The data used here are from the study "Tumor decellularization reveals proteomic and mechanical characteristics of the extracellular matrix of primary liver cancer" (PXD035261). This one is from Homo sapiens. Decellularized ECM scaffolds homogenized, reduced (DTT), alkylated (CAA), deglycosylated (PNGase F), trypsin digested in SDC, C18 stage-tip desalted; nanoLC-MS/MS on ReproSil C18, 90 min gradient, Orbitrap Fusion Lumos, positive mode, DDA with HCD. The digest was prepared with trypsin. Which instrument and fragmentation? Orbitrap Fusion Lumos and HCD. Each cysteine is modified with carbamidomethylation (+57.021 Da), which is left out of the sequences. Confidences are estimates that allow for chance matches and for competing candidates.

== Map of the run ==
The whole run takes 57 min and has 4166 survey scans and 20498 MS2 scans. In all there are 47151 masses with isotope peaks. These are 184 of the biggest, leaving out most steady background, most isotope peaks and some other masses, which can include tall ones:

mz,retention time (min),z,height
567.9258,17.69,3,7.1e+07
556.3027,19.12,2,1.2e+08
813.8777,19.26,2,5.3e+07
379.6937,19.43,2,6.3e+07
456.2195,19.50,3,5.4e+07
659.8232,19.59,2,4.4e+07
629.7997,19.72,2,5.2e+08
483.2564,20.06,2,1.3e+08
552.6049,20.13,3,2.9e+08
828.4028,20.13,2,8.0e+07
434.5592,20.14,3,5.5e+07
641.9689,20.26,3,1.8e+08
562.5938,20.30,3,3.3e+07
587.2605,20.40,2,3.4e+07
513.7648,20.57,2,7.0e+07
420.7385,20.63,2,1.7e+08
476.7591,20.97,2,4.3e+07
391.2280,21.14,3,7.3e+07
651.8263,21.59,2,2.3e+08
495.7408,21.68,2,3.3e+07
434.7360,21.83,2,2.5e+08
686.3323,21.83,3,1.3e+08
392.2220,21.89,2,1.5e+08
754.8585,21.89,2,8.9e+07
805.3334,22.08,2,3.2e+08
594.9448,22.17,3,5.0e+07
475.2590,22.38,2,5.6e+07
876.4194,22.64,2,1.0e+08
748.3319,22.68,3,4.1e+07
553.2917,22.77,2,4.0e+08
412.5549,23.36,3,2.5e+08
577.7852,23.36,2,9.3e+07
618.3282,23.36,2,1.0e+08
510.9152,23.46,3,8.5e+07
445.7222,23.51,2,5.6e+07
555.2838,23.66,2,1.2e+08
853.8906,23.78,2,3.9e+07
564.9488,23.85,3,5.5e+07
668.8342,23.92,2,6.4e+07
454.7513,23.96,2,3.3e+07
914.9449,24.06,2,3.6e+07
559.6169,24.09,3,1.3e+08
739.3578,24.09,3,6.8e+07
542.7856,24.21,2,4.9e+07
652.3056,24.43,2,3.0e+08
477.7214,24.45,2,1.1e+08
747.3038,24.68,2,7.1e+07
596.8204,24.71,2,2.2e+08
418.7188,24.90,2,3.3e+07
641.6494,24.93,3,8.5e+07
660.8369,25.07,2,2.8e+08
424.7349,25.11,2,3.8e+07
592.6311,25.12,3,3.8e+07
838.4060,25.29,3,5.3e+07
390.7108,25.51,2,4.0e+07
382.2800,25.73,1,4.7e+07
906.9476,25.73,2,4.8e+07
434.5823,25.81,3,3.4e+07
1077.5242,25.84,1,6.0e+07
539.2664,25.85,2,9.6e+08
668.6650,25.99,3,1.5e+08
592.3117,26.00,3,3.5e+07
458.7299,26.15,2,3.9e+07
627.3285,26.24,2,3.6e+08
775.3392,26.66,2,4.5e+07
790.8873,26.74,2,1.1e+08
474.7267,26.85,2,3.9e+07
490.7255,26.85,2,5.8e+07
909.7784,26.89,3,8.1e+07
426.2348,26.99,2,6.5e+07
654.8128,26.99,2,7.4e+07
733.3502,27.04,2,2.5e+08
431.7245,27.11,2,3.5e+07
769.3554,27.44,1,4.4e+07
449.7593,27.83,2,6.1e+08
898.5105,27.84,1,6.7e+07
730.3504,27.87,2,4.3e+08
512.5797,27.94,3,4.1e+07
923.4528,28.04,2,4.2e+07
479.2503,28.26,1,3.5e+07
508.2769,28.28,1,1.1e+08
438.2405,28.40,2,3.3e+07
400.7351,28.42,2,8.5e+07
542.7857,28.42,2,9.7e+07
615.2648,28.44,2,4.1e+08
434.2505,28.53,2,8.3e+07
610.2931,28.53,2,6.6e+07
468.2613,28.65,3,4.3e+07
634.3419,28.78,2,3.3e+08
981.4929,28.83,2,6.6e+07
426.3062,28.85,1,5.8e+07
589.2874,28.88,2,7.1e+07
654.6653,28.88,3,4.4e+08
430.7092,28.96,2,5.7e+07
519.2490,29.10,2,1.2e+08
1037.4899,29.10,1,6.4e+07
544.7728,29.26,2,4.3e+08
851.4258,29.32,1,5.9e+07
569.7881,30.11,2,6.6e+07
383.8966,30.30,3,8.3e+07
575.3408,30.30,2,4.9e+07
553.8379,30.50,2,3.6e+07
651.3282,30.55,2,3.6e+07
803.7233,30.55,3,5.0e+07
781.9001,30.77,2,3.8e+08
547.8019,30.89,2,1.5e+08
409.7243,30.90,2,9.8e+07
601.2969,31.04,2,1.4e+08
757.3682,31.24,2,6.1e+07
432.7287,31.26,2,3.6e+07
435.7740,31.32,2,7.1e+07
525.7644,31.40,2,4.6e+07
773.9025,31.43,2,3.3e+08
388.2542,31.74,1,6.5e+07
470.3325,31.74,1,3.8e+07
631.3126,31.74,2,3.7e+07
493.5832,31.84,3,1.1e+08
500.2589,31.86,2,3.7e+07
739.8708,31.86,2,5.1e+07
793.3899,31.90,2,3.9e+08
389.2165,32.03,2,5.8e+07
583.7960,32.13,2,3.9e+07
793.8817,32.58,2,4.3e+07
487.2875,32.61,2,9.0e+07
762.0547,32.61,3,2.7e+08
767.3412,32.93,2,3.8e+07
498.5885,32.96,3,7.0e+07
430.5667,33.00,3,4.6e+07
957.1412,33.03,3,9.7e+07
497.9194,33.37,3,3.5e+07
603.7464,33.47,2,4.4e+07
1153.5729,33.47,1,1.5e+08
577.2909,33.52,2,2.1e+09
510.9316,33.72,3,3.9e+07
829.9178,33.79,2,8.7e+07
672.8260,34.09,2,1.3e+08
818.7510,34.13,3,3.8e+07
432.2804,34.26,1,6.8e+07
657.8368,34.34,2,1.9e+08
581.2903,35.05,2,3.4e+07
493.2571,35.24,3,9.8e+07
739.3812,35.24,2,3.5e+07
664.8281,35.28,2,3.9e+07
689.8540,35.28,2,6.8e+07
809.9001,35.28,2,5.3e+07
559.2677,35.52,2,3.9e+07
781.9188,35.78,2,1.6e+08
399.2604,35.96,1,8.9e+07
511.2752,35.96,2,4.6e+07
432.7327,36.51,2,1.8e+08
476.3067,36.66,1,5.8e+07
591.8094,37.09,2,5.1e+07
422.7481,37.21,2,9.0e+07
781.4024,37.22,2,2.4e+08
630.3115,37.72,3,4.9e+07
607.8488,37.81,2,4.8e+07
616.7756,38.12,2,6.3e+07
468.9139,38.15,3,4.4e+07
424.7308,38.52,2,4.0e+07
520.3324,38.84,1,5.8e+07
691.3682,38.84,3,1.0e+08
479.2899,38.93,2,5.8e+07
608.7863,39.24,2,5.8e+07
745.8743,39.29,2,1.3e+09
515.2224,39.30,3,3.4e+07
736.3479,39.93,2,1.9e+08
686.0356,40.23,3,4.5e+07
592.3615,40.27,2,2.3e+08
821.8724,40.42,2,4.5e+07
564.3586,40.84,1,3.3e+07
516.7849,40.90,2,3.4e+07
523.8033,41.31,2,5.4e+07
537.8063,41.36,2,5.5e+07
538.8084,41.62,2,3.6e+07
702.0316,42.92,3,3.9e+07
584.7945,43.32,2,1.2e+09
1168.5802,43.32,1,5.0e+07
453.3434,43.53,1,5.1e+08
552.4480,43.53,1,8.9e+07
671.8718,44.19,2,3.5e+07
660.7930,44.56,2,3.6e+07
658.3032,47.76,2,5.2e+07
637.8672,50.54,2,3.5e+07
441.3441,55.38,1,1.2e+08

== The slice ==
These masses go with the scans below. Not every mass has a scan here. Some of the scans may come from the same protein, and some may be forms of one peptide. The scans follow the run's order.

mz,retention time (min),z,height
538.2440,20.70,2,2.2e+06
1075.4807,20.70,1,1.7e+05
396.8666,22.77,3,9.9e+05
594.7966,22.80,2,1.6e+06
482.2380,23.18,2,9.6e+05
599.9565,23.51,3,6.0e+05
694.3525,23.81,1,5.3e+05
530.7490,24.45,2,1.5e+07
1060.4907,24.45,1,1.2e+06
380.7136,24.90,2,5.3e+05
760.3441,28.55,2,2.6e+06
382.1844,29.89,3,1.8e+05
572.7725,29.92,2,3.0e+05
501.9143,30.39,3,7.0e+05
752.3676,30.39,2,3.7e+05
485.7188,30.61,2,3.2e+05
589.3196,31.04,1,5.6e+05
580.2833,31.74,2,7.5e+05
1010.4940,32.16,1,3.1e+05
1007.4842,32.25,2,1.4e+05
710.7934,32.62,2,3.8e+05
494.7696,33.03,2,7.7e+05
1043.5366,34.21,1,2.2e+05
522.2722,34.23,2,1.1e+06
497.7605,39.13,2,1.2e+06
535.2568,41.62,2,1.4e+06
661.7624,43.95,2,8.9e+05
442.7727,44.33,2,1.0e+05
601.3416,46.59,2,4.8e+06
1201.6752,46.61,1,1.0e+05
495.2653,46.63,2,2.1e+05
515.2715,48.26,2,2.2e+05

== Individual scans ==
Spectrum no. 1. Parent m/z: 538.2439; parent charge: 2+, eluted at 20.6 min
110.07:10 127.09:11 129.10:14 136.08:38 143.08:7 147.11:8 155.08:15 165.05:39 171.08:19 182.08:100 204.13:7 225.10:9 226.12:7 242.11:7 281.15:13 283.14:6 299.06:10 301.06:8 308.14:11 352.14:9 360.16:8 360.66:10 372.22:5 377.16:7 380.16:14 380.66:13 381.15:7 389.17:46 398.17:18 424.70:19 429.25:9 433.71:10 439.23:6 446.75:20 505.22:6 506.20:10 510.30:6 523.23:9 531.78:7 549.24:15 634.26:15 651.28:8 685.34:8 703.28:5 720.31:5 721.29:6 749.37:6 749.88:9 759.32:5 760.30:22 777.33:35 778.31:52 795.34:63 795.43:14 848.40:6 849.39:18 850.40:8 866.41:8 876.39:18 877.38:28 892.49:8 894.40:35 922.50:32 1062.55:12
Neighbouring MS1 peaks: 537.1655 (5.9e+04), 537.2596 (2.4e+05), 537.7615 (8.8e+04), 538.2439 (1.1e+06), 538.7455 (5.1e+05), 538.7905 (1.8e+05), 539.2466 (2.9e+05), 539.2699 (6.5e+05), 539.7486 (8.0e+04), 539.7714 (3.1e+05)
Candidate sequences: {"QAGHEQSGVY": 0.99}
What each peak is: 110.07 [immonium H], 136.08 [immonium Y], 182.08 [y(1)+], 281.15 [y(2)+], 360.66 [b(7)-H2O++], 377.16 [b(4)-NH3+], 389.17 [b(8)-H2O++], 398.17 [b(8)++], 505.22 [b(5)-H2O+], 506.20 [b(5)-NH3+], 523.23 [b(5)+], 634.26 [b(6)-NH3+], 651.28 [b(6)+], 720.31 [b(7)-H2O+], 721.29 [b(7)-NH3+], 777.33 [b(8)-H2O+], 778.31 [b(8)-NH3+], 795.34 [b(8)+], 866.41 [a(9)+], 877.38 [b(9)-NH3+], 894.40 [b(9)+]

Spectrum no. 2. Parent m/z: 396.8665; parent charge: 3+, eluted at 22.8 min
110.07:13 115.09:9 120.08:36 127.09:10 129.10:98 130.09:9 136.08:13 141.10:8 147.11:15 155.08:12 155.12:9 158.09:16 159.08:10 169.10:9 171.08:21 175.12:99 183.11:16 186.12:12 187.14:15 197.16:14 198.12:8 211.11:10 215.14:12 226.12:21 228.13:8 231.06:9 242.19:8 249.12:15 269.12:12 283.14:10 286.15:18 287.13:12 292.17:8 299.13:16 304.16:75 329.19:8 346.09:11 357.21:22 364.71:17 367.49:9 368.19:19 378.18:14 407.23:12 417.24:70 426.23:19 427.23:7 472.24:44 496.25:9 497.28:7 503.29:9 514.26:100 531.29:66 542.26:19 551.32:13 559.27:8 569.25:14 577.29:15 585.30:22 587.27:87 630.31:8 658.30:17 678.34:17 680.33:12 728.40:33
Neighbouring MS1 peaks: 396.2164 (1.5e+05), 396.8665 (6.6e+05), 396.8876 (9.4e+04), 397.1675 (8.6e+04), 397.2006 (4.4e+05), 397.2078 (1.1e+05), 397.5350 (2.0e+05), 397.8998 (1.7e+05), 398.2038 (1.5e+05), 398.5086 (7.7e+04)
Candidate sequences: {"KIDDDANLER": 0.99}
What each peak is: 158.09 [y(1)-NH3+], 175.12 [y(1)+], 228.13 [int. NL], 231.06 [int. DD], 242.19 [b(2)+], 286.15 [y(2)-H2O+], 287.13 [y(2)-NH3+], 304.16 [y(2)+], 346.09 [int. DDD], 357.21 [b(3)+], 417.24 [y(3)+], 472.24 [b(4)+], 514.26 [y(4)-NH3+], 531.29 [y(4)+], 559.27 [a(5)+], 569.25 [b(5)-H2O+], 585.30 [y(5)-NH3+], 587.27 [b(5)+], 630.31 [a(6)+], 658.30 [b(6)+]

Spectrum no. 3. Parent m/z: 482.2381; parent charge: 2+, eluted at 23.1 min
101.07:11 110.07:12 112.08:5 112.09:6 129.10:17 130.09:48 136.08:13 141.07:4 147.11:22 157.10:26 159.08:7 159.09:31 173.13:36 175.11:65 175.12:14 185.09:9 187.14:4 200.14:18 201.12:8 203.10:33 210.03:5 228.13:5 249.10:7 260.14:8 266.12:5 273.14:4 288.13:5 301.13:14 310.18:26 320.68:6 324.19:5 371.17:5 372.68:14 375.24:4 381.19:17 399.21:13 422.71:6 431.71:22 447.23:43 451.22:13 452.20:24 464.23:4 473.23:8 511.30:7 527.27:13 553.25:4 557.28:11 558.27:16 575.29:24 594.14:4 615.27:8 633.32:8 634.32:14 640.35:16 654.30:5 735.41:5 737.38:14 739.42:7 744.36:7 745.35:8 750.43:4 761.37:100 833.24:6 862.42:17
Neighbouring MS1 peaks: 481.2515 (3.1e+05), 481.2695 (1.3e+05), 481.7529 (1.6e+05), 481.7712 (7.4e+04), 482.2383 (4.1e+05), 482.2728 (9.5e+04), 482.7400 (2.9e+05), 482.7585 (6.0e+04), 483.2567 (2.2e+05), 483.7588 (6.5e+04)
Candidate sequences: {"TTWQHYK": 0.99}
What each peak is: 101.07 [immonium Q], 110.07 [immonium H], 129.10 [y(1)-H2O+], 130.09 [y(1)-NH3+], 136.08 [immonium Y], 147.11 [y(1)+], 159.09 [immonium W], 175.11 [a(2)+], 185.09 [b(2)-H2O+], 203.10 [b(2)+], 260.14 [int. TW-CO], 266.12 [int. QH], 273.14 [int. HY-CO], 288.13 [int. TW], 301.13 [int. HY], 310.18 [y(2)+], 371.17 [b(3)-H2O+], 372.68 [y(5)-NH3++], 381.19 [y(5)++], 422.71 [y(6)-H2O++], 431.71 [y(6)++], 447.23 [y(3)+], 452.20 [int. WQH], 473.23 [parent-H2O++], 553.25 [int. TWQH], 557.28 [y(4)-H2O+], 558.27 [y(4)-NH3+], 575.29 [y(4)+], 615.27 [int. WQHY], 654.30 [b(5)+], 761.37 [y(5)+], 862.42 [y(6)+]

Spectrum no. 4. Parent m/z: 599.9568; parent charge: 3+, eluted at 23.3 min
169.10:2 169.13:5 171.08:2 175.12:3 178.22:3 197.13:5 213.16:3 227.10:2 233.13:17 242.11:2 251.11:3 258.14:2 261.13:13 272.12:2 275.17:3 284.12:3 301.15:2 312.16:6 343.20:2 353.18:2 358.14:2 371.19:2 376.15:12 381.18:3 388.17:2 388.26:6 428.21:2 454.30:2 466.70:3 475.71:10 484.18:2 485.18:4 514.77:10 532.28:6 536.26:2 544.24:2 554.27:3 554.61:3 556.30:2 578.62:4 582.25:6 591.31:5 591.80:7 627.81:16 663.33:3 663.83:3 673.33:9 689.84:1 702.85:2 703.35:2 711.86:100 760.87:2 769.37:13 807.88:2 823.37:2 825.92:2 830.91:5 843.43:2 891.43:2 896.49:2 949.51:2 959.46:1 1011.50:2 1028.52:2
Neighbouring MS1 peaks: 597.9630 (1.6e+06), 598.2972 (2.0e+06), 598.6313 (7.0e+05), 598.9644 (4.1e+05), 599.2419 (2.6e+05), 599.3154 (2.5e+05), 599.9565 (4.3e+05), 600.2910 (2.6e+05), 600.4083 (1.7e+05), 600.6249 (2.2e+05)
Candidate sequences: {"M[Oxidation]LDPAPEPQRDQTQR": 0.99}
What each peak is: 169.10 [int. PA], 175.12 [y(1)+], 197.13 [b(2)-CH4SO+], 227.10 [int. PE], 233.13 [a(2)+], 261.13 [b(2)+], 284.12 [int. DPA], 312.16 [b(3)-CH4SO+], 358.14 [b(3)-H2O+], 376.15 [b(3)+], 514.77 [y(8)++], 532.28 [y(4)+], 544.24 [b(5)+], 578.62 [parent-CH4SO+++], 627.81 [y(10)++], 663.33 [y(11)++], 663.83 [y(11)++ 13C], 702.85 [y(12)-H2O++], 703.35 [y(12)-NH3++], 711.86 [y(12)++], 760.87 [y(13)-NH3++], 769.37 [y(13)++], 825.92 [y(14)++], 1011.50 [y(8)-NH3+], 1028.52 [y(8)+]

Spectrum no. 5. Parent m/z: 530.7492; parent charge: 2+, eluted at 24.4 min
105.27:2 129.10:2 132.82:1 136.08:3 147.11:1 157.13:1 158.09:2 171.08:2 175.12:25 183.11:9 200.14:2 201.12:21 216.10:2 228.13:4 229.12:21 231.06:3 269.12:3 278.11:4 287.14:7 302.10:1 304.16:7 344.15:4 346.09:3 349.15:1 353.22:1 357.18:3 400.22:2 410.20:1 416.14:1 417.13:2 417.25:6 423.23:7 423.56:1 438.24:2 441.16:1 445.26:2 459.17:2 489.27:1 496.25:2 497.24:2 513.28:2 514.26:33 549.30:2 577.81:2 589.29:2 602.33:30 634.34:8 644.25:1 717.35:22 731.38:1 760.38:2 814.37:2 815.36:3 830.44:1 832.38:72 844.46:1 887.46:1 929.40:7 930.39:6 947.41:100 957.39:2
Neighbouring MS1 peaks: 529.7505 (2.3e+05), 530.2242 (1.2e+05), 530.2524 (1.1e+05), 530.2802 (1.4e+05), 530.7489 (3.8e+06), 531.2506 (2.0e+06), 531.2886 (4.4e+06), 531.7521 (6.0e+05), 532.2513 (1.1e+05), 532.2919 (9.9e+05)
Compared with scan 2, this peptide measures about 128.09 Da lighter. Shared peaks include that scan's y(1)+, y(2)+ and y(3)+. Shifted by that mass: scan 2's b(3)+ to 229.12 (b(2)+ here), b(4)+ to 344.15 (b(3)+ here), b(5)+ to 459.17 (b(4)+ here).
Candidate sequences: {"IDDDANLER": 0.99}
What each peak is: 158.09 [y(1)-NH3+], 175.12 [y(1)+], 200.14 [int. NL-CO], 201.12 [a(2)+], 228.13 [int. NL], 229.12 [b(2)+], 231.06 [int. DD], 287.14 [y(2)-NH3+], 302.10 [int. DDA], 304.16 [y(2)+], 344.15 [b(3)+], 346.09 [int. DDD], 357.18 [int. NLE], 400.22 [y(3)-NH3+], 416.14 [int. DDAN], 417.13 [int. DDDA], 417.25 [y(3)+], 441.16 [b(4)-H2O+], 459.17 [b(4)+], 513.28 [y(4)-H2O+], 514.26 [y(4)-NH3+], 602.33 [y(5)+], 644.25 [b(6)+], 717.35 [y(6)+], 814.37 [y(7)-H2O+], 815.36 [y(7)-NH3+], 832.38 [y(7)+], 929.40 [y(8)-H2O+], 930.39 [y(8)-NH3+], 947.41 [y(8)+]

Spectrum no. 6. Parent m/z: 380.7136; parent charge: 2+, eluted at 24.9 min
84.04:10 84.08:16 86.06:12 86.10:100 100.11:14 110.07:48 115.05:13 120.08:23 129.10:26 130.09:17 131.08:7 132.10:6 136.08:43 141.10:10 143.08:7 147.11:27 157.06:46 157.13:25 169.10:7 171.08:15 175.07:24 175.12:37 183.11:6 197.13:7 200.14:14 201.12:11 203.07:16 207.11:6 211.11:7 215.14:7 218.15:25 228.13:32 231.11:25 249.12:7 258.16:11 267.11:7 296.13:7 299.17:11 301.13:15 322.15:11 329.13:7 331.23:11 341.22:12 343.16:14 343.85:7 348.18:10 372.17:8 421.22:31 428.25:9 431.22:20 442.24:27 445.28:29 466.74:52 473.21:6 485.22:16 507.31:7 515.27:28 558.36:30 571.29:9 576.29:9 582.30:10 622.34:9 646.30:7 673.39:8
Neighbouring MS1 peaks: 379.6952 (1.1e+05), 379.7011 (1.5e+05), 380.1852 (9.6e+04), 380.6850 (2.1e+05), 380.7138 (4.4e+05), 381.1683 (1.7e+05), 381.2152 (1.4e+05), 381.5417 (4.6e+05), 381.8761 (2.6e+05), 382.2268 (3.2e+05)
Candidate sequences: {"SDINLAK": 0.99}
What each peak is: 84.08 [immonium K-NH3], 86.10 [immonium L/I], 129.10 [y(1)-H2O+], 130.09 [y(1)-NH3+], 147.11 [y(1)+], 175.07 [a(2)+], 200.14 [y(2)-H2O+], 201.12 [y(2)-NH3+], 203.07 [b(2)+], 218.15 [y(2)+], 299.17 [int. NLA], 331.23 [y(3)+], 341.22 [int. INL], 343.16 [int. DIN], 428.25 [y(4)-NH3+], 445.28 [y(4)+], 558.36 [y(5)+], 673.39 [y(6)+]

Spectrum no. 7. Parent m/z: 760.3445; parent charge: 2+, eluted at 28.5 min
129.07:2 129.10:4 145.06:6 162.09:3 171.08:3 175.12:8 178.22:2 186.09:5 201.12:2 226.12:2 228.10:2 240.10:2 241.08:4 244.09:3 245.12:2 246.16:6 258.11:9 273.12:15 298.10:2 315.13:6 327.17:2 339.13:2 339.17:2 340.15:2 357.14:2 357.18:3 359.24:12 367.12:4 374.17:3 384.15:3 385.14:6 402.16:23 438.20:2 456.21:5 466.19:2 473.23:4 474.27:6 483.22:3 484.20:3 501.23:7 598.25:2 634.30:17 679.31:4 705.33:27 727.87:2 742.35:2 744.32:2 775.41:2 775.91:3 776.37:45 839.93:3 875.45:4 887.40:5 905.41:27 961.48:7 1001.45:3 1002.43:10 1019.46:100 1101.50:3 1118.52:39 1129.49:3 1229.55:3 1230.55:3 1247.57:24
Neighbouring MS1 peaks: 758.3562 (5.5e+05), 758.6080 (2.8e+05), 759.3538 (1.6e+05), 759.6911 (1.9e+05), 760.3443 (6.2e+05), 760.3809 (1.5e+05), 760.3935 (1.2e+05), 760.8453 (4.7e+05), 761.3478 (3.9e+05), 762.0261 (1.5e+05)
Candidate sequences: {"SGQEVNEAACDIAR": 0.99}
What each peak is: 145.06 [b(2)+], 175.12 [y(1)+], 186.09 [int. GQ], 240.10 [int. QE-H2O], 244.09 [int. NE], 245.12 [a(3)+], 246.16 [y(2)+], 258.11 [int. QE], 273.12 [b(3)+], 315.13 [int. GQE], 339.17 [int. QEV-H2O], 357.18 [int. QEV], 359.24 [y(3)+], 374.17 [a(4)+], 384.15 [b(4)-H2O+], 385.14 [b(4)-NH3+], 402.16 [b(4)+], 473.23 [a(5)+], 474.27 [y(4)+], 483.22 [b(5)-H2O+], 484.20 [b(5)-NH3+], 501.23 [b(5)+], 598.25 [b(6)-NH3+], 634.30 [y(5)+], 679.31 [y(12)-H2O++], 705.33 [y(6)+], 744.32 [b(7)+], 776.37 [y(7)+], 887.40 [y(8)-H2O+], 905.41 [y(8)+], 1001.45 [y(9)-H2O+], 1002.43 [y(9)-NH3+], 1019.46 [y(9)+], 1101.50 [y(10)-NH3+], 1118.52 [y(10)+], 1229.55 [y(11)-H2O+], 1230.55 [y(11)-NH3+], 1247.57 [y(11)+]

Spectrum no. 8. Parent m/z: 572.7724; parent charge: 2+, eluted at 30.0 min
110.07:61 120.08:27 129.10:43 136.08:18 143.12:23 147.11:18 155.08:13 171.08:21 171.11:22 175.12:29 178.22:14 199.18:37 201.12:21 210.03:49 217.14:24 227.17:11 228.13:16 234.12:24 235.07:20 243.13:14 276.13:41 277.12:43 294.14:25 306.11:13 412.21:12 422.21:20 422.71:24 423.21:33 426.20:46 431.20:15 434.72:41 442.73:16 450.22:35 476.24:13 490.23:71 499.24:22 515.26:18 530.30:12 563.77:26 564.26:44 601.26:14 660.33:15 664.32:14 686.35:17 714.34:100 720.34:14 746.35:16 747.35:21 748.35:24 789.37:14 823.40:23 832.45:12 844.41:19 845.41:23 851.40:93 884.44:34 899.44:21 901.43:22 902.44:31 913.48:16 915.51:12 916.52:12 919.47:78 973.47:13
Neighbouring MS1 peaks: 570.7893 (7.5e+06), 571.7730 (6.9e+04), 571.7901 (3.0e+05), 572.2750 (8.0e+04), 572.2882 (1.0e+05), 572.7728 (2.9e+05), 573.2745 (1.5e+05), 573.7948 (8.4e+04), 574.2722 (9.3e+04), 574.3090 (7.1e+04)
Candidate sequences: {"DREEALHQF": 0.98}
What each peak is: 110.07 [immonium H], 120.08 [immonium F], 276.13 [y(2)-H2O+], 277.12 [y(2)-NH3+], 294.14 [y(2)+], 426.20 [b(7)++], 431.20 [y(3)+], 490.23 [b(8)++], 515.26 [y(8)++], 564.26 [parent-NH3++], 601.26 [b(5)+], 686.35 [a(6)+], 714.34 [b(6)+], 823.40 [a(7)+], 851.40 [b(7)+]

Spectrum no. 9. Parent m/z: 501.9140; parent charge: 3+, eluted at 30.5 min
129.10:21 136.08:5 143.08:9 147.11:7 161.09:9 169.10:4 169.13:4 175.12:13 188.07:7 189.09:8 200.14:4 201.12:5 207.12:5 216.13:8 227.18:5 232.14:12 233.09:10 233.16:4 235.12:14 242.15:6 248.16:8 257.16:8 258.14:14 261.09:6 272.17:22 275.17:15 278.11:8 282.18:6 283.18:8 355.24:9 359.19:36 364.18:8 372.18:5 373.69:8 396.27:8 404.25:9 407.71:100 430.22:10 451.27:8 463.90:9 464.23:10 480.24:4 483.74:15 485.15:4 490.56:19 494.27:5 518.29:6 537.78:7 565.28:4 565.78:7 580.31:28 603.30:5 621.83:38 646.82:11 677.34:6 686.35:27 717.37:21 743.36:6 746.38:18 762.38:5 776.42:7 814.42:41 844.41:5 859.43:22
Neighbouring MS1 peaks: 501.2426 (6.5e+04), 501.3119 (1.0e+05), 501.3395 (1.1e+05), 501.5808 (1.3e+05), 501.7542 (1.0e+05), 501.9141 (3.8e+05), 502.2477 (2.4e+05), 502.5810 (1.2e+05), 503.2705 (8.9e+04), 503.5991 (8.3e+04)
Candidate sequences: {"NPSMSKPDGWGVTK": 0.90}
What each peak is: 129.10 [y(1)-H2O+], 147.11 [y(1)+], 248.16 [y(2)+], 404.25 [y(4)+], 430.22 [y(8)++], 463.90 [y(13)+++], 464.23 [y(13)+++ 13C], 494.27 [y(9)++], 537.78 [y(10)++], 603.30 [y(11)++], 646.82 [y(12)++], 762.38 [y(7)+], 859.43 [y(8)+]

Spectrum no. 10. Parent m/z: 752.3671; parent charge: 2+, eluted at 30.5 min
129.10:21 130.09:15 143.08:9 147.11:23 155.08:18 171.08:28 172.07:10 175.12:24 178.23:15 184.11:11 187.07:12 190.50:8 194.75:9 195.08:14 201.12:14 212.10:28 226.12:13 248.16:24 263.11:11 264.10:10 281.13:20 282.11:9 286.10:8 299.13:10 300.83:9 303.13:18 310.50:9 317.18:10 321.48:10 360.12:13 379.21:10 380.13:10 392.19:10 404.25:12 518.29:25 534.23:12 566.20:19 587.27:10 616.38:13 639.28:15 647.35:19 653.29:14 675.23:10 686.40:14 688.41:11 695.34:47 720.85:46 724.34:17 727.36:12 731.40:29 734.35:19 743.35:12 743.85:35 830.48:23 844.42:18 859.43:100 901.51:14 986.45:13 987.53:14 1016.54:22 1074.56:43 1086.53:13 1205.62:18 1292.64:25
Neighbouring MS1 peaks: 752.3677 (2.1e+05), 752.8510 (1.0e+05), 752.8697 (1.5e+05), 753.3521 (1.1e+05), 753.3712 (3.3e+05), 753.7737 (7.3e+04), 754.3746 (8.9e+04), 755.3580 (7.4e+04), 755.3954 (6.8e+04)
The same neutral mass as scan 9, in a different charge state and at about the same time. Shared peaks include that scan's y(1)+, y(2)+, y(4)+ and y(8)+.
Candidate sequences: {"NPSMSKPDGWGVTK": 0.99}
What each peak is: 129.10 [y(1)-H2O+], 130.09 [y(1)-NH3+], 147.11 [y(1)+], 184.11 [a(2)+], 195.08 [b(2)-NH3+], 201.12 [int. VT], 212.10 [b(2)+], 248.16 [y(2)+], 281.13 [b(3)-H2O+], 282.11 [b(3)-NH3+], 299.13 [b(3)+], 404.25 [y(4)+], 647.35 [y(6)+], 695.34 [y(13)++], 724.34 [b(7)-H2O+], 743.35 [parent-H2O++], 743.85 [parent-NH3++], 859.43 [y(8)+], 987.53 [y(9)+], 1074.56 [y(10)+], 1292.64 [y(12)+]

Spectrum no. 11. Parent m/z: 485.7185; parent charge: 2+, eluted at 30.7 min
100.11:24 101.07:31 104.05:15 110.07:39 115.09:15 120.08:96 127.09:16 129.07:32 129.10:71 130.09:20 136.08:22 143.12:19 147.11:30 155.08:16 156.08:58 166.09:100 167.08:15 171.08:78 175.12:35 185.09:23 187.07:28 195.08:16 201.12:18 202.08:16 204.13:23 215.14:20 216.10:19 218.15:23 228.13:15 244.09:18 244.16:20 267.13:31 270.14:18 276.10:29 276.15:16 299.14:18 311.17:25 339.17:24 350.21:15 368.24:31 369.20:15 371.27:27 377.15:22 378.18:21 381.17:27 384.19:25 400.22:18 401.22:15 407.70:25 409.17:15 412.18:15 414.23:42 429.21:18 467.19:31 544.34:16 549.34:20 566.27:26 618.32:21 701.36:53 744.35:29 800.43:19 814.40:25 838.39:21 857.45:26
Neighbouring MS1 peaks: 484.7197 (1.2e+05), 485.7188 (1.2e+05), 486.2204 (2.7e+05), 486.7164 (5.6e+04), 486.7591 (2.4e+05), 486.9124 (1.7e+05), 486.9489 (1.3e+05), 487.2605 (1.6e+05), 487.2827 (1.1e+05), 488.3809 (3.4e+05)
Candidate sequences: {"AGSNVM[Oxidation]QTF": 0.99}
What each peak is: 101.07 [a(2)+], 104.05 [immonium M], 120.08 [immonium F], 129.07 [b(2)+], 166.09 [y(1)+], 216.10 [b(3)+], 267.13 [y(2)+], 377.15 [int. M[Oxidation]QT], 401.22 [a(5)+], 412.18 [b(5)-NH3+], 429.21 [b(5)+]

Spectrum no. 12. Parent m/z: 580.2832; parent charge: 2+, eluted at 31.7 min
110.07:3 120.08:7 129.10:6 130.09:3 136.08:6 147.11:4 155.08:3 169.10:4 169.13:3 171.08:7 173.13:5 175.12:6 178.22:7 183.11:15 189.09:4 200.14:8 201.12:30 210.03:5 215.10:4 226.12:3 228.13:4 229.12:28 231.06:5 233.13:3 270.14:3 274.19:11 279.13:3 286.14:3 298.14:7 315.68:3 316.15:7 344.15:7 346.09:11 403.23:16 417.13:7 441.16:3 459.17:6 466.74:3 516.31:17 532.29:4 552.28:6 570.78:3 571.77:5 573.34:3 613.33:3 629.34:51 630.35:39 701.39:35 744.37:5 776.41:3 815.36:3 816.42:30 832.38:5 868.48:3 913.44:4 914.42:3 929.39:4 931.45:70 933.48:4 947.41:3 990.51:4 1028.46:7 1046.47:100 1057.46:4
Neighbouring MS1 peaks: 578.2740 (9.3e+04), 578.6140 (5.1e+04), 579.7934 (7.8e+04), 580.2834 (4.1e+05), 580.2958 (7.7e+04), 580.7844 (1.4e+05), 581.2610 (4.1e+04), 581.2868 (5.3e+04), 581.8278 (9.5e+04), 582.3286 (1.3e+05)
Against scan 5, the neutral mass is about 99.07 Da heavier. Shared peaks include scan 5's b(2)+, b(3)+ and b(4)+. Shifted by that mass: that scan's y(1)+ to 274.19 (y(2)+ here), y(2)+ to 403.23 (y(3)+ here), y(3)+ to 516.31 (y(4)+ here), y(5)+ to 701.39 (y(6)+ here), y(6)+ to 816.42 (y(7)+ here).
Candidate sequences: {"IDDDANLERV": 0.99}
What each peak is: 200.14 [int. NL-CO], 201.12 [a(2)+], 228.13 [int. NL], 229.12 [b(2)+], 231.06 [int. DD], 274.19 [y(2)+], 316.15 [a(3)+], 344.15 [b(3)+], 346.09 [int. DDD], 403.23 [y(3)+], 417.13 [int. DDDA], 441.16 [b(4)-H2O+], 459.17 [b(4)+], 516.31 [y(4)+], 571.77 [parent-NH3++], 613.33 [y(5)-NH3+], 630.35 [y(5)+], 701.39 [y(6)+], 816.42 [y(7)+], 913.44 [y(8)-H2O+], 914.42 [y(8)-NH3+], 931.45 [y(8)+], 1028.46 [y(9)-H2O+], 1046.47 [y(9)+]

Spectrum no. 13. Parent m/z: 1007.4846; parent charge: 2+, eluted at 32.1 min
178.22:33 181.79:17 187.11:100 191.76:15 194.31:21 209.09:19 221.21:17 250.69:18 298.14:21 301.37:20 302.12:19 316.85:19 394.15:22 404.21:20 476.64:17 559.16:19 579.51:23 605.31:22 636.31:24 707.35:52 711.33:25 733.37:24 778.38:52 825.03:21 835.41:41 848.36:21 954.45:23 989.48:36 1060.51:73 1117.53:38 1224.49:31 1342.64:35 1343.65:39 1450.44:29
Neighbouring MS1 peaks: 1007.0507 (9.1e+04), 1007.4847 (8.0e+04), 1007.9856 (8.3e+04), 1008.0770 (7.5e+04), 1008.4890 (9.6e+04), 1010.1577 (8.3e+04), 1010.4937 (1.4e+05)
Candidate sequences: {"AQLQHEAGPGAGPGADLGAEPA": 0.90}
What each peak is: 187.11 [y(2)+], 298.14 [y(3)-H2O+], 636.31 [b(14)++], 707.35 [b(6)+], 778.38 [b(7)+], 835.41 [b(8)+], 954.45 [y(11)+], 989.48 [b(10)+], 1060.51 [b(11)+], 1117.53 [b(12)+], 1342.64 [b(15)+], 1343.65 [b(15)+ 13C]

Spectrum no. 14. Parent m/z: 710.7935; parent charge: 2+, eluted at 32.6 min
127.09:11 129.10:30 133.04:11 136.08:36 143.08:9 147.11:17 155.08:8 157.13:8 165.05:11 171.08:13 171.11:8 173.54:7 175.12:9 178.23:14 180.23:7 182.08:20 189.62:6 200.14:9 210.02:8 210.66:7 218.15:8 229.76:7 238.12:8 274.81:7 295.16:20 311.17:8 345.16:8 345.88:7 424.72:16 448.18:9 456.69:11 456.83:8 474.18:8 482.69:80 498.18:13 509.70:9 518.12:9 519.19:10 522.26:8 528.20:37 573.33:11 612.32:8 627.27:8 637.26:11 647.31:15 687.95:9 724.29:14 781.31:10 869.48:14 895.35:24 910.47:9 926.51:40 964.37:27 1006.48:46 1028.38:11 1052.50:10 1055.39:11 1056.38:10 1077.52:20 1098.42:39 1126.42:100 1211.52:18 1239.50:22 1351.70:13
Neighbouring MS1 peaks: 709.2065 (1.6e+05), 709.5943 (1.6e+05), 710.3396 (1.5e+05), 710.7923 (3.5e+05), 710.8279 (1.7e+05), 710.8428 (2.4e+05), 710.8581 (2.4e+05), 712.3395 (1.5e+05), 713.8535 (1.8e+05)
Candidate sequences: {"DRDSYSGNCALY": 0.99}
What each peak is: 133.04 [immonium C(cam)], 136.08 [immonium Y], 182.08 [y(1)+], 295.16 [y(2)+], 345.16 [int. CAL], 448.18 [b(8)++], 519.19 [b(9)-H2O++], 528.20 [b(9)++], 637.26 [b(5)+], 724.29 [b(6)+], 781.31 [b(7)+], 895.35 [b(8)+], 1098.42 [a(10)+], 1126.42 [b(10)+], 1211.52 [a(11)+], 1239.50 [b(11)+]

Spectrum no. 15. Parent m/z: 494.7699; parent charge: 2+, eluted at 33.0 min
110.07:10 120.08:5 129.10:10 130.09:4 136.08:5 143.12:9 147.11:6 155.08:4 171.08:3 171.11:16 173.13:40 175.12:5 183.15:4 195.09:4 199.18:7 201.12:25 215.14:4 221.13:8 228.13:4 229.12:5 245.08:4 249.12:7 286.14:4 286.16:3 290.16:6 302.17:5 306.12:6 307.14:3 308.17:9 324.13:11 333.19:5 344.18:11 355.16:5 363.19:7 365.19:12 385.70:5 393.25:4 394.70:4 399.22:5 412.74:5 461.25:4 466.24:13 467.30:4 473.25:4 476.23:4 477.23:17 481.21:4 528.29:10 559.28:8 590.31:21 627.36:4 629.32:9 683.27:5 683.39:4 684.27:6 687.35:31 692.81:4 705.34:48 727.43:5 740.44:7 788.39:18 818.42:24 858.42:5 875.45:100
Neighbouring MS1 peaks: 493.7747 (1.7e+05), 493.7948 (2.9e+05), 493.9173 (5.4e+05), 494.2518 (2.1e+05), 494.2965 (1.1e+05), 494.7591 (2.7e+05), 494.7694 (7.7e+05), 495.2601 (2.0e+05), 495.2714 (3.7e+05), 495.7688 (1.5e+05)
Candidate sequences: {"IGIDINSEK": 0.99}
What each peak is: 129.10 [y(1)-H2O+], 130.09 [y(1)-NH3+], 143.12 [a(2)+], 147.11 [y(1)+], 171.11 [b(2)+], 286.14 [int. GID], 363.19 [y(3)+], 399.22 [b(4)+], 477.23 [y(4)+], 590.31 [y(5)+], 705.34 [y(6)+], 818.42 [y(7)+], 858.42 [y(8)-NH3+], 875.45 [y(8)+]

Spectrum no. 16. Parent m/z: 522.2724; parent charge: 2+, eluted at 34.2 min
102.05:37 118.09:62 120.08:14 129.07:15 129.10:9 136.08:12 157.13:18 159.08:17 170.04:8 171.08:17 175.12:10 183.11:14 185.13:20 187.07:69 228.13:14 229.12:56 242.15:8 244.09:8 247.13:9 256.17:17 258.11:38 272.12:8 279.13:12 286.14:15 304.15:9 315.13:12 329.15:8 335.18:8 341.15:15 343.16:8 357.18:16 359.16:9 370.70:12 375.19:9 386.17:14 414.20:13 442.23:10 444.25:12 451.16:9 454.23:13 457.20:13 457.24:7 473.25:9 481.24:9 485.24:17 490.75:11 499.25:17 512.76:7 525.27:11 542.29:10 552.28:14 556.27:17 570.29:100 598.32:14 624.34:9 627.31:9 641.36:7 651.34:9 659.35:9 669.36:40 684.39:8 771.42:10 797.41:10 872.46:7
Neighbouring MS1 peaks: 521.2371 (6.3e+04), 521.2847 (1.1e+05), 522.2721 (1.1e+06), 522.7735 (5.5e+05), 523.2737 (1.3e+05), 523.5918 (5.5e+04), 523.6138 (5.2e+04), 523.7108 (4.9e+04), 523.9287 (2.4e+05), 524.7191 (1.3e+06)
Candidate sequences: {"LAAADGAVAGEV": 0.99}
What each peak is: 102.05 [immonium E], 118.09 [y(1)+], 129.07 [int. GA], 157.13 [a(2)+], 159.08 [int. AD-CO], 185.13 [b(2)+], 187.07 [int. AD], 228.13 [int. GAV], 229.12 [y(2)-H2O+], 242.15 [int. AVA], 244.09 [int. ADG], 247.13 [y(2)+], 256.17 [b(3)+], 258.11 [int. AAD], 286.14 [y(3)-H2O+], 304.15 [y(3)+], 315.13 [int. AADG], 329.15 [int. AAAD], 343.16 [int. DGAV], 357.18 [y(4)-H2O+], 375.19 [y(4)+], 442.23 [b(5)+], 481.24 [b(6)-H2O+], 499.25 [b(6)+], 552.28 [b(7)-H2O+], 641.36 [a(8)+], 651.34 [b(8)-H2O+], 669.36 [b(8)+], 797.41 [b(10)+]

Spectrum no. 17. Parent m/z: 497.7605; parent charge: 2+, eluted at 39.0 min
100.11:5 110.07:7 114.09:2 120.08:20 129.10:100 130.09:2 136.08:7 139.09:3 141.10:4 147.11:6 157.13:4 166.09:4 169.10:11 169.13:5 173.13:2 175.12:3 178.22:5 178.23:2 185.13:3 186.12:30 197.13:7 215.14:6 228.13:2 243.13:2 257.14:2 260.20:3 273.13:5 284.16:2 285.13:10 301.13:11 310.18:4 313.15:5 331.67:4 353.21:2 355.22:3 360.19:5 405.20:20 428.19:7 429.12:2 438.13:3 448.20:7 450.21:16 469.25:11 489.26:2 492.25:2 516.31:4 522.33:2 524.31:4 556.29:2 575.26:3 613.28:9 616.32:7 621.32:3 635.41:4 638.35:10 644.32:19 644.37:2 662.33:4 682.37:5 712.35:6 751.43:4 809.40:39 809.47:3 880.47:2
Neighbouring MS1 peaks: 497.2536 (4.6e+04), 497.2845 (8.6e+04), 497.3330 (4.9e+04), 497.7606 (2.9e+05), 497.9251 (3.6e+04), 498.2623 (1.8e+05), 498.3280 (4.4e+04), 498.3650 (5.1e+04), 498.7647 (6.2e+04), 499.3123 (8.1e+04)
Candidate sequences: {"GKPVYHFF": 0.99}
What each peak is: 110.07 [immonium H], 120.08 [immonium F], 136.08 [immonium Y], 166.09 [y(1)+], 169.10 [b(2)-NH3+], 186.12 [b(2)+], 313.15 [y(2)+], 360.19 [int. PVY], 405.20 [y(6)++], 448.20 [int. YHF], 450.21 [y(3)+], 469.25 [y(7)++], 613.28 [y(4)+], 644.32 [int. PVYHF], 682.37 [b(6)+], 712.35 [y(5)+], 809.40 [y(6)+]

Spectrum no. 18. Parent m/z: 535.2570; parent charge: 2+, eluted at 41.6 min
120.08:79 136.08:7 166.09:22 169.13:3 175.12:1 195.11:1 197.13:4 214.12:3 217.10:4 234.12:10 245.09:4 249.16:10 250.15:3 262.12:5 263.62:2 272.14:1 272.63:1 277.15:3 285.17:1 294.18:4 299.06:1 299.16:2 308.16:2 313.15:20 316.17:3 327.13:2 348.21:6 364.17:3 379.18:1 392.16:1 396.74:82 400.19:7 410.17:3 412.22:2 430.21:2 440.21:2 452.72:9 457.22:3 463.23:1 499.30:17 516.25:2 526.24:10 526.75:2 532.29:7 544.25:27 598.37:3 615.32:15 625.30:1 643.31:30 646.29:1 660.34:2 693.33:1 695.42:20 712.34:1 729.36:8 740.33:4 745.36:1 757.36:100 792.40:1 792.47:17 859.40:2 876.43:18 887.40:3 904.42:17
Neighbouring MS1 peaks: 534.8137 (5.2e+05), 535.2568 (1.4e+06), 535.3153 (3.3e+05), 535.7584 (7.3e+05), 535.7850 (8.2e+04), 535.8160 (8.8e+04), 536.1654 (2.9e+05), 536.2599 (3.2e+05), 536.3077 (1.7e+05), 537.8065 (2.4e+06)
Candidate sequences: {"RQDGSVNFF": 0.99}
What each peak is: 120.08 [immonium F], 166.09 [y(1)+], 214.12 [int. VN], 234.12 [int. NF-CO], 262.12 [int. NF], 263.62 [b(5)-H2O++], 272.63 [b(5)++], 285.17 [b(2)+], 313.15 [y(2)+], 379.18 [b(7)++], 400.19 [b(3)+], 410.17 [y(3)-NH3+], 452.72 [b(8)++], 457.22 [b(4)+], 516.25 [a(5)+], 526.24 [b(5)-H2O+], 526.75 [parent-NH3++], 544.25 [b(5)+], 615.32 [a(6)+], 625.30 [b(6)-H2O+], 643.31 [b(6)+], 729.36 [a(7)+], 740.33 [b(7)-NH3+], 757.36 [b(7)+], 876.43 [a(8)+], 887.40 [b(8)-NH3+], 904.42 [b(8)+]

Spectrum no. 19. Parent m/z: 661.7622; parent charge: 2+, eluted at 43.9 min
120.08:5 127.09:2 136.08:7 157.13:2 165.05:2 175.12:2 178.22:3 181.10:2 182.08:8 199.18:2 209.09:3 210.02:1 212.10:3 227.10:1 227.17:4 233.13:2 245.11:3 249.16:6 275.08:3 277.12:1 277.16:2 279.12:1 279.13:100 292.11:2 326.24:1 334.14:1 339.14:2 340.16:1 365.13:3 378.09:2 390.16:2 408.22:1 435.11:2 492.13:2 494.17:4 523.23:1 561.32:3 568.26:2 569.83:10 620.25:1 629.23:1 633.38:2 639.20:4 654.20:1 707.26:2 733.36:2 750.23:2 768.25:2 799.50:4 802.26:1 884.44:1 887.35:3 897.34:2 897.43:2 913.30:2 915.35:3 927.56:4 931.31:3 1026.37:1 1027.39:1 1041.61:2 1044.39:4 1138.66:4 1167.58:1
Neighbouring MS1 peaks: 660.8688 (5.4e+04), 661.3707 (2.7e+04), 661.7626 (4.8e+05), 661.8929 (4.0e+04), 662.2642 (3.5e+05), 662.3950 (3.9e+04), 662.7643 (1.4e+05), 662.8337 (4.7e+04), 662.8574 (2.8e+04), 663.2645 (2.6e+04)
Candidate sequences: {"YIGGCCGFEPY": 0.65, "something else": 0.35}
What each peak is: 120.08 [immonium F], 136.08 [immonium Y], 182.08 [y(1)+], 209.09 [int. EP-H2O], 227.10 [int. EP], 249.16 [a(2)+], 275.08 [int. GGC], 277.12 [int. FE], 277.16 [b(2)+], 279.13 [y(2)+], 334.14 [int. GFE], 365.13 [int. CGF], 378.09 [int. GCC], 390.16 [y(3)-H2O+], 435.11 [int. GGCC], 494.17 [int. CGFE], 887.35 [a(8)+], 897.34 [b(8)-H2O+], 915.35 [b(8)+], 1026.37 [b(9)-H2O+], 1044.39 [b(9)+]

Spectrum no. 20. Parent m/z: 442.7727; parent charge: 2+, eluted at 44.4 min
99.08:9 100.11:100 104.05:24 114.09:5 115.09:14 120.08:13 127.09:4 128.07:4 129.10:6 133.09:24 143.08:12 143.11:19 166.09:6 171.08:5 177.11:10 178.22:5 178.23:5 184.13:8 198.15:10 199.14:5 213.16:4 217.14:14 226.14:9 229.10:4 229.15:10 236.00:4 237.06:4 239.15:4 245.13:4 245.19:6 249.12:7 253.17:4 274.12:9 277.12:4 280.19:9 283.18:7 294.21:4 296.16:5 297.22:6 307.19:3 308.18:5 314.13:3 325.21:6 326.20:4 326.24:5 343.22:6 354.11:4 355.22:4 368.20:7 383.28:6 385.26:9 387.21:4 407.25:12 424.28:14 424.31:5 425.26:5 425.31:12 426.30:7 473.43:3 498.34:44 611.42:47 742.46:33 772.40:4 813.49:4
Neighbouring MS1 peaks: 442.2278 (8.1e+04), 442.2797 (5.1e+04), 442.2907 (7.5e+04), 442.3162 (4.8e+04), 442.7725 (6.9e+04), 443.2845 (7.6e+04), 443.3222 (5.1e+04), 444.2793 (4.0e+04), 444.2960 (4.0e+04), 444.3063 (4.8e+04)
Candidate sequences: {"AAMLIRPL": 0.99}
What each peak is: 104.05 [immonium M], 114.09 [y(1)-H2O+], 115.09 [a(2)+], 143.08 [b(2)+], 229.15 [y(2)+], 274.12 [b(3)+], 383.28 [int. LIR], 385.26 [y(3)+], 387.21 [b(4)+], 407.25 [y(7)++], 498.34 [y(4)+], 611.42 [y(5)+], 742.46 [y(6)+], 813.49 [y(7)+]

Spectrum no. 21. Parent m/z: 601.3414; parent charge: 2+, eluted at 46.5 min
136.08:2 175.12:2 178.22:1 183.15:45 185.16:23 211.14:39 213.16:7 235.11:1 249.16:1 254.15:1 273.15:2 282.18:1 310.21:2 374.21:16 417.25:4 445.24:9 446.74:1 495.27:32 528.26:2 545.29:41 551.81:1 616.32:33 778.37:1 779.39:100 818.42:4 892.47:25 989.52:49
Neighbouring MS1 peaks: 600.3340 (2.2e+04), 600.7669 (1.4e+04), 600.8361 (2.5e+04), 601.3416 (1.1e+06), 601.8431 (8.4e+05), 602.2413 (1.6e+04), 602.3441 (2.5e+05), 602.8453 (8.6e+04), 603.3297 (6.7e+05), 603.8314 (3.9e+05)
Candidate sequences: {"VIPLYAPLCR": 0.99}
What each peak is: 136.08 [immonium Y], 175.12 [y(1)+], 183.15 [int. IP-CO], 185.16 [a(2)+], 211.14 [int. IP], 213.16 [b(2)+], 235.11 [int. YA], 282.18 [int. APL], 310.21 [b(3)+], 374.21 [int. PLY], 445.24 [int. PLYA], 446.74 [y(7)++], 495.27 [y(8)++], 528.26 [y(4)-NH3+], 545.29 [y(4)+], 551.81 [y(9)++], 616.32 [y(5)+], 779.39 [y(6)+], 892.47 [y(7)+], 989.52 [y(8)+]

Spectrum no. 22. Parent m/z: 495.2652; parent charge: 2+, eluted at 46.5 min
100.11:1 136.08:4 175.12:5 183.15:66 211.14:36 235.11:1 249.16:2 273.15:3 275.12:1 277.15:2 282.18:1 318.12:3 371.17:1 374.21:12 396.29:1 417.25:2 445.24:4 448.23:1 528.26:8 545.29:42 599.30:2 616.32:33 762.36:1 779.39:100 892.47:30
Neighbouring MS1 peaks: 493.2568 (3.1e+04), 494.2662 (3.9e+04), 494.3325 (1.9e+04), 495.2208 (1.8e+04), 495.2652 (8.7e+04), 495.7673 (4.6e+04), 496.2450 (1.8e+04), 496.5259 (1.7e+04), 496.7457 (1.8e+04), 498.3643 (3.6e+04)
Relative to scan 21, this peptide measures about 212.15 Da lighter. Recurring here: that scan's y(1)+, y(4)+, y(5)+, y(6)+ and y(7)+.
Candidate sequences: {"PLYAPLCR": 0.99}
What each peak is: 136.08 [immonium Y], 175.12 [y(1)+], 183.15 [a(2)+], 211.14 [b(2)+], 235.11 [int. YA], 249.16 [int. LY-CO], 273.15 [y(4)++], 277.15 [int. LY], 282.18 [int. APL], 318.12 [y(2)-NH3+], 371.17 [int. PLC], 374.21 [b(3)+], 417.25 [a(4)+], 445.24 [b(4)+], 448.23 [y(3)+], 528.26 [y(4)-NH3+], 545.29 [y(4)+], 599.30 [y(5)-NH3+], 616.32 [y(5)+], 762.36 [y(6)-NH3+], 779.39 [y(6)+], 892.47 [y(7)+]

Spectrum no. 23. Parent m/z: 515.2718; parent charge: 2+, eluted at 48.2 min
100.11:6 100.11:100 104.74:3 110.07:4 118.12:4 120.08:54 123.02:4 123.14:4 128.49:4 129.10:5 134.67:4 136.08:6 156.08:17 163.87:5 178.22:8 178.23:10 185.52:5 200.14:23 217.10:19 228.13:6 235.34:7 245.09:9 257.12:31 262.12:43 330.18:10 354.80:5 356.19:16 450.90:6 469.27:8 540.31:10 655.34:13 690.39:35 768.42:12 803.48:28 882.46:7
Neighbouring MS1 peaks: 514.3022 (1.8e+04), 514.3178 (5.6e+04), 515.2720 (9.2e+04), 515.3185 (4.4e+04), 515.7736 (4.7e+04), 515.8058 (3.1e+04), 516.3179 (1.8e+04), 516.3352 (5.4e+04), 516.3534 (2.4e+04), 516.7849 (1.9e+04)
Candidate sequences: {"FNLDALVTH": 0.99}
What each peak is: 110.07 [immonium H], 120.08 [immonium F], 156.08 [y(1)+], 200.14 [int. NL-CO], 228.13 [int. NL], 245.09 [b(2)-NH3+], 257.12 [y(2)+], 262.12 [b(2)+], 356.19 [y(3)+], 469.27 [y(4)+], 540.31 [y(5)+], 655.34 [y(6)+], 768.42 [y(7)+], 882.46 [y(8)+]

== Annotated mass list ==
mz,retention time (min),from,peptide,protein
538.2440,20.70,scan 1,QAGHEQSGVY,ANGPTL6
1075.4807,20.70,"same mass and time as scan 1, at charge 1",QAGHEQSGVY,ANGPTL6
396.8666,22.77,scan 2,KIDDDANLER,ADH4
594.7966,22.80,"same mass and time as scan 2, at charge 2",KIDDDANLER,ADH4
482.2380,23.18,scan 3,TTWQHYK,ANGPTL6
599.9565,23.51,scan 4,M[Oxidation]LDPAPEPQRDQTQR,ANGPTL6
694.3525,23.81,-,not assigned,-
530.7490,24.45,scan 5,IDDDANLER,ADH4
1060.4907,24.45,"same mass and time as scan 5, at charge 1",IDDDANLER,ADH4
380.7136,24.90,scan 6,SDINLAK,ADH4
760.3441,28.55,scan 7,SGQEVNEAACDIAR,BHMT
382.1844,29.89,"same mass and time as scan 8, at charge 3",DREEALHQF,DDX3X (or a close relative)
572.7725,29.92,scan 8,DREEALHQF,DDX3X (or a close relative)
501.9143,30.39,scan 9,NPSMSKPDGWGVTK,BHMT
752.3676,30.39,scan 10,NPSMSKPDGWGVTK,BHMT
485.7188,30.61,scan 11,AGSNVM[Oxidation]QTF,BHMT (or a close relative)
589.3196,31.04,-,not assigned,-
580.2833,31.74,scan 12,IDDDANLERV,ADH4
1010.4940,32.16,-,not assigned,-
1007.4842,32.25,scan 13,AQLQHEAGPGAGPGADLGAEPA,ANGPTL6
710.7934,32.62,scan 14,DRDSYSGNCALY,ANGPTL6
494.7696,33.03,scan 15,IGIDINSEK,ADH4
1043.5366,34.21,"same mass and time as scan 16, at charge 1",LAAADGAVAGEV,ANGPTL6
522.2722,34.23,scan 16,LAAADGAVAGEV,ANGPTL6
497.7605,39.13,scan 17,GKPVYHFF,ADH4
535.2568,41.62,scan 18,RQDGSVNFF,ANGPTL6
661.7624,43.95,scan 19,YIGGCCGFEPY (uncertain),"BHMT (or a close relative), if the peptide is right"
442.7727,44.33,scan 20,AAMLIRPL,ANGPTL6
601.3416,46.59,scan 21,VIPLYAPLCR,ADH4
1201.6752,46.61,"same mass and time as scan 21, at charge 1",VIPLYAPLCR,ADH4
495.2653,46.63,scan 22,PLYAPLCR,ADH4
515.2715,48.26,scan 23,FNLDALVTH,ADH4

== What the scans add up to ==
- Scans 1, 3, 4, 13, 14, 16, 18 and 20: 8 peptides of Angiopoietin-related protein 6 (ANGPTL6, Q8NI99). These scans cover residues 82-93, 112-133, 219-233, 265-274, 302-317, 402-413 and 461-468 of its 470 residues.
- Scans 2, 5, 6, 12, 15, 17, 21, 22 and 23: 9 peptides of All-trans-retinol dehydrogenase [NAD(+)] ADH4 (ADH4, P08319). These scans cover residues 91-100, 140-147, 159-175, 226-234 and 346-354 of its 380 residues.
- Scans 7, 9, 10 and 11: 3 peptides of Betaine--homocysteine S-methyltransferase 1 (BHMT, Q93088). These scans cover residues 66-74, 95-108 and 364-377 of its 406 residues. 1 of the peptides could also come from a close relative. Scan 19 may belong here too.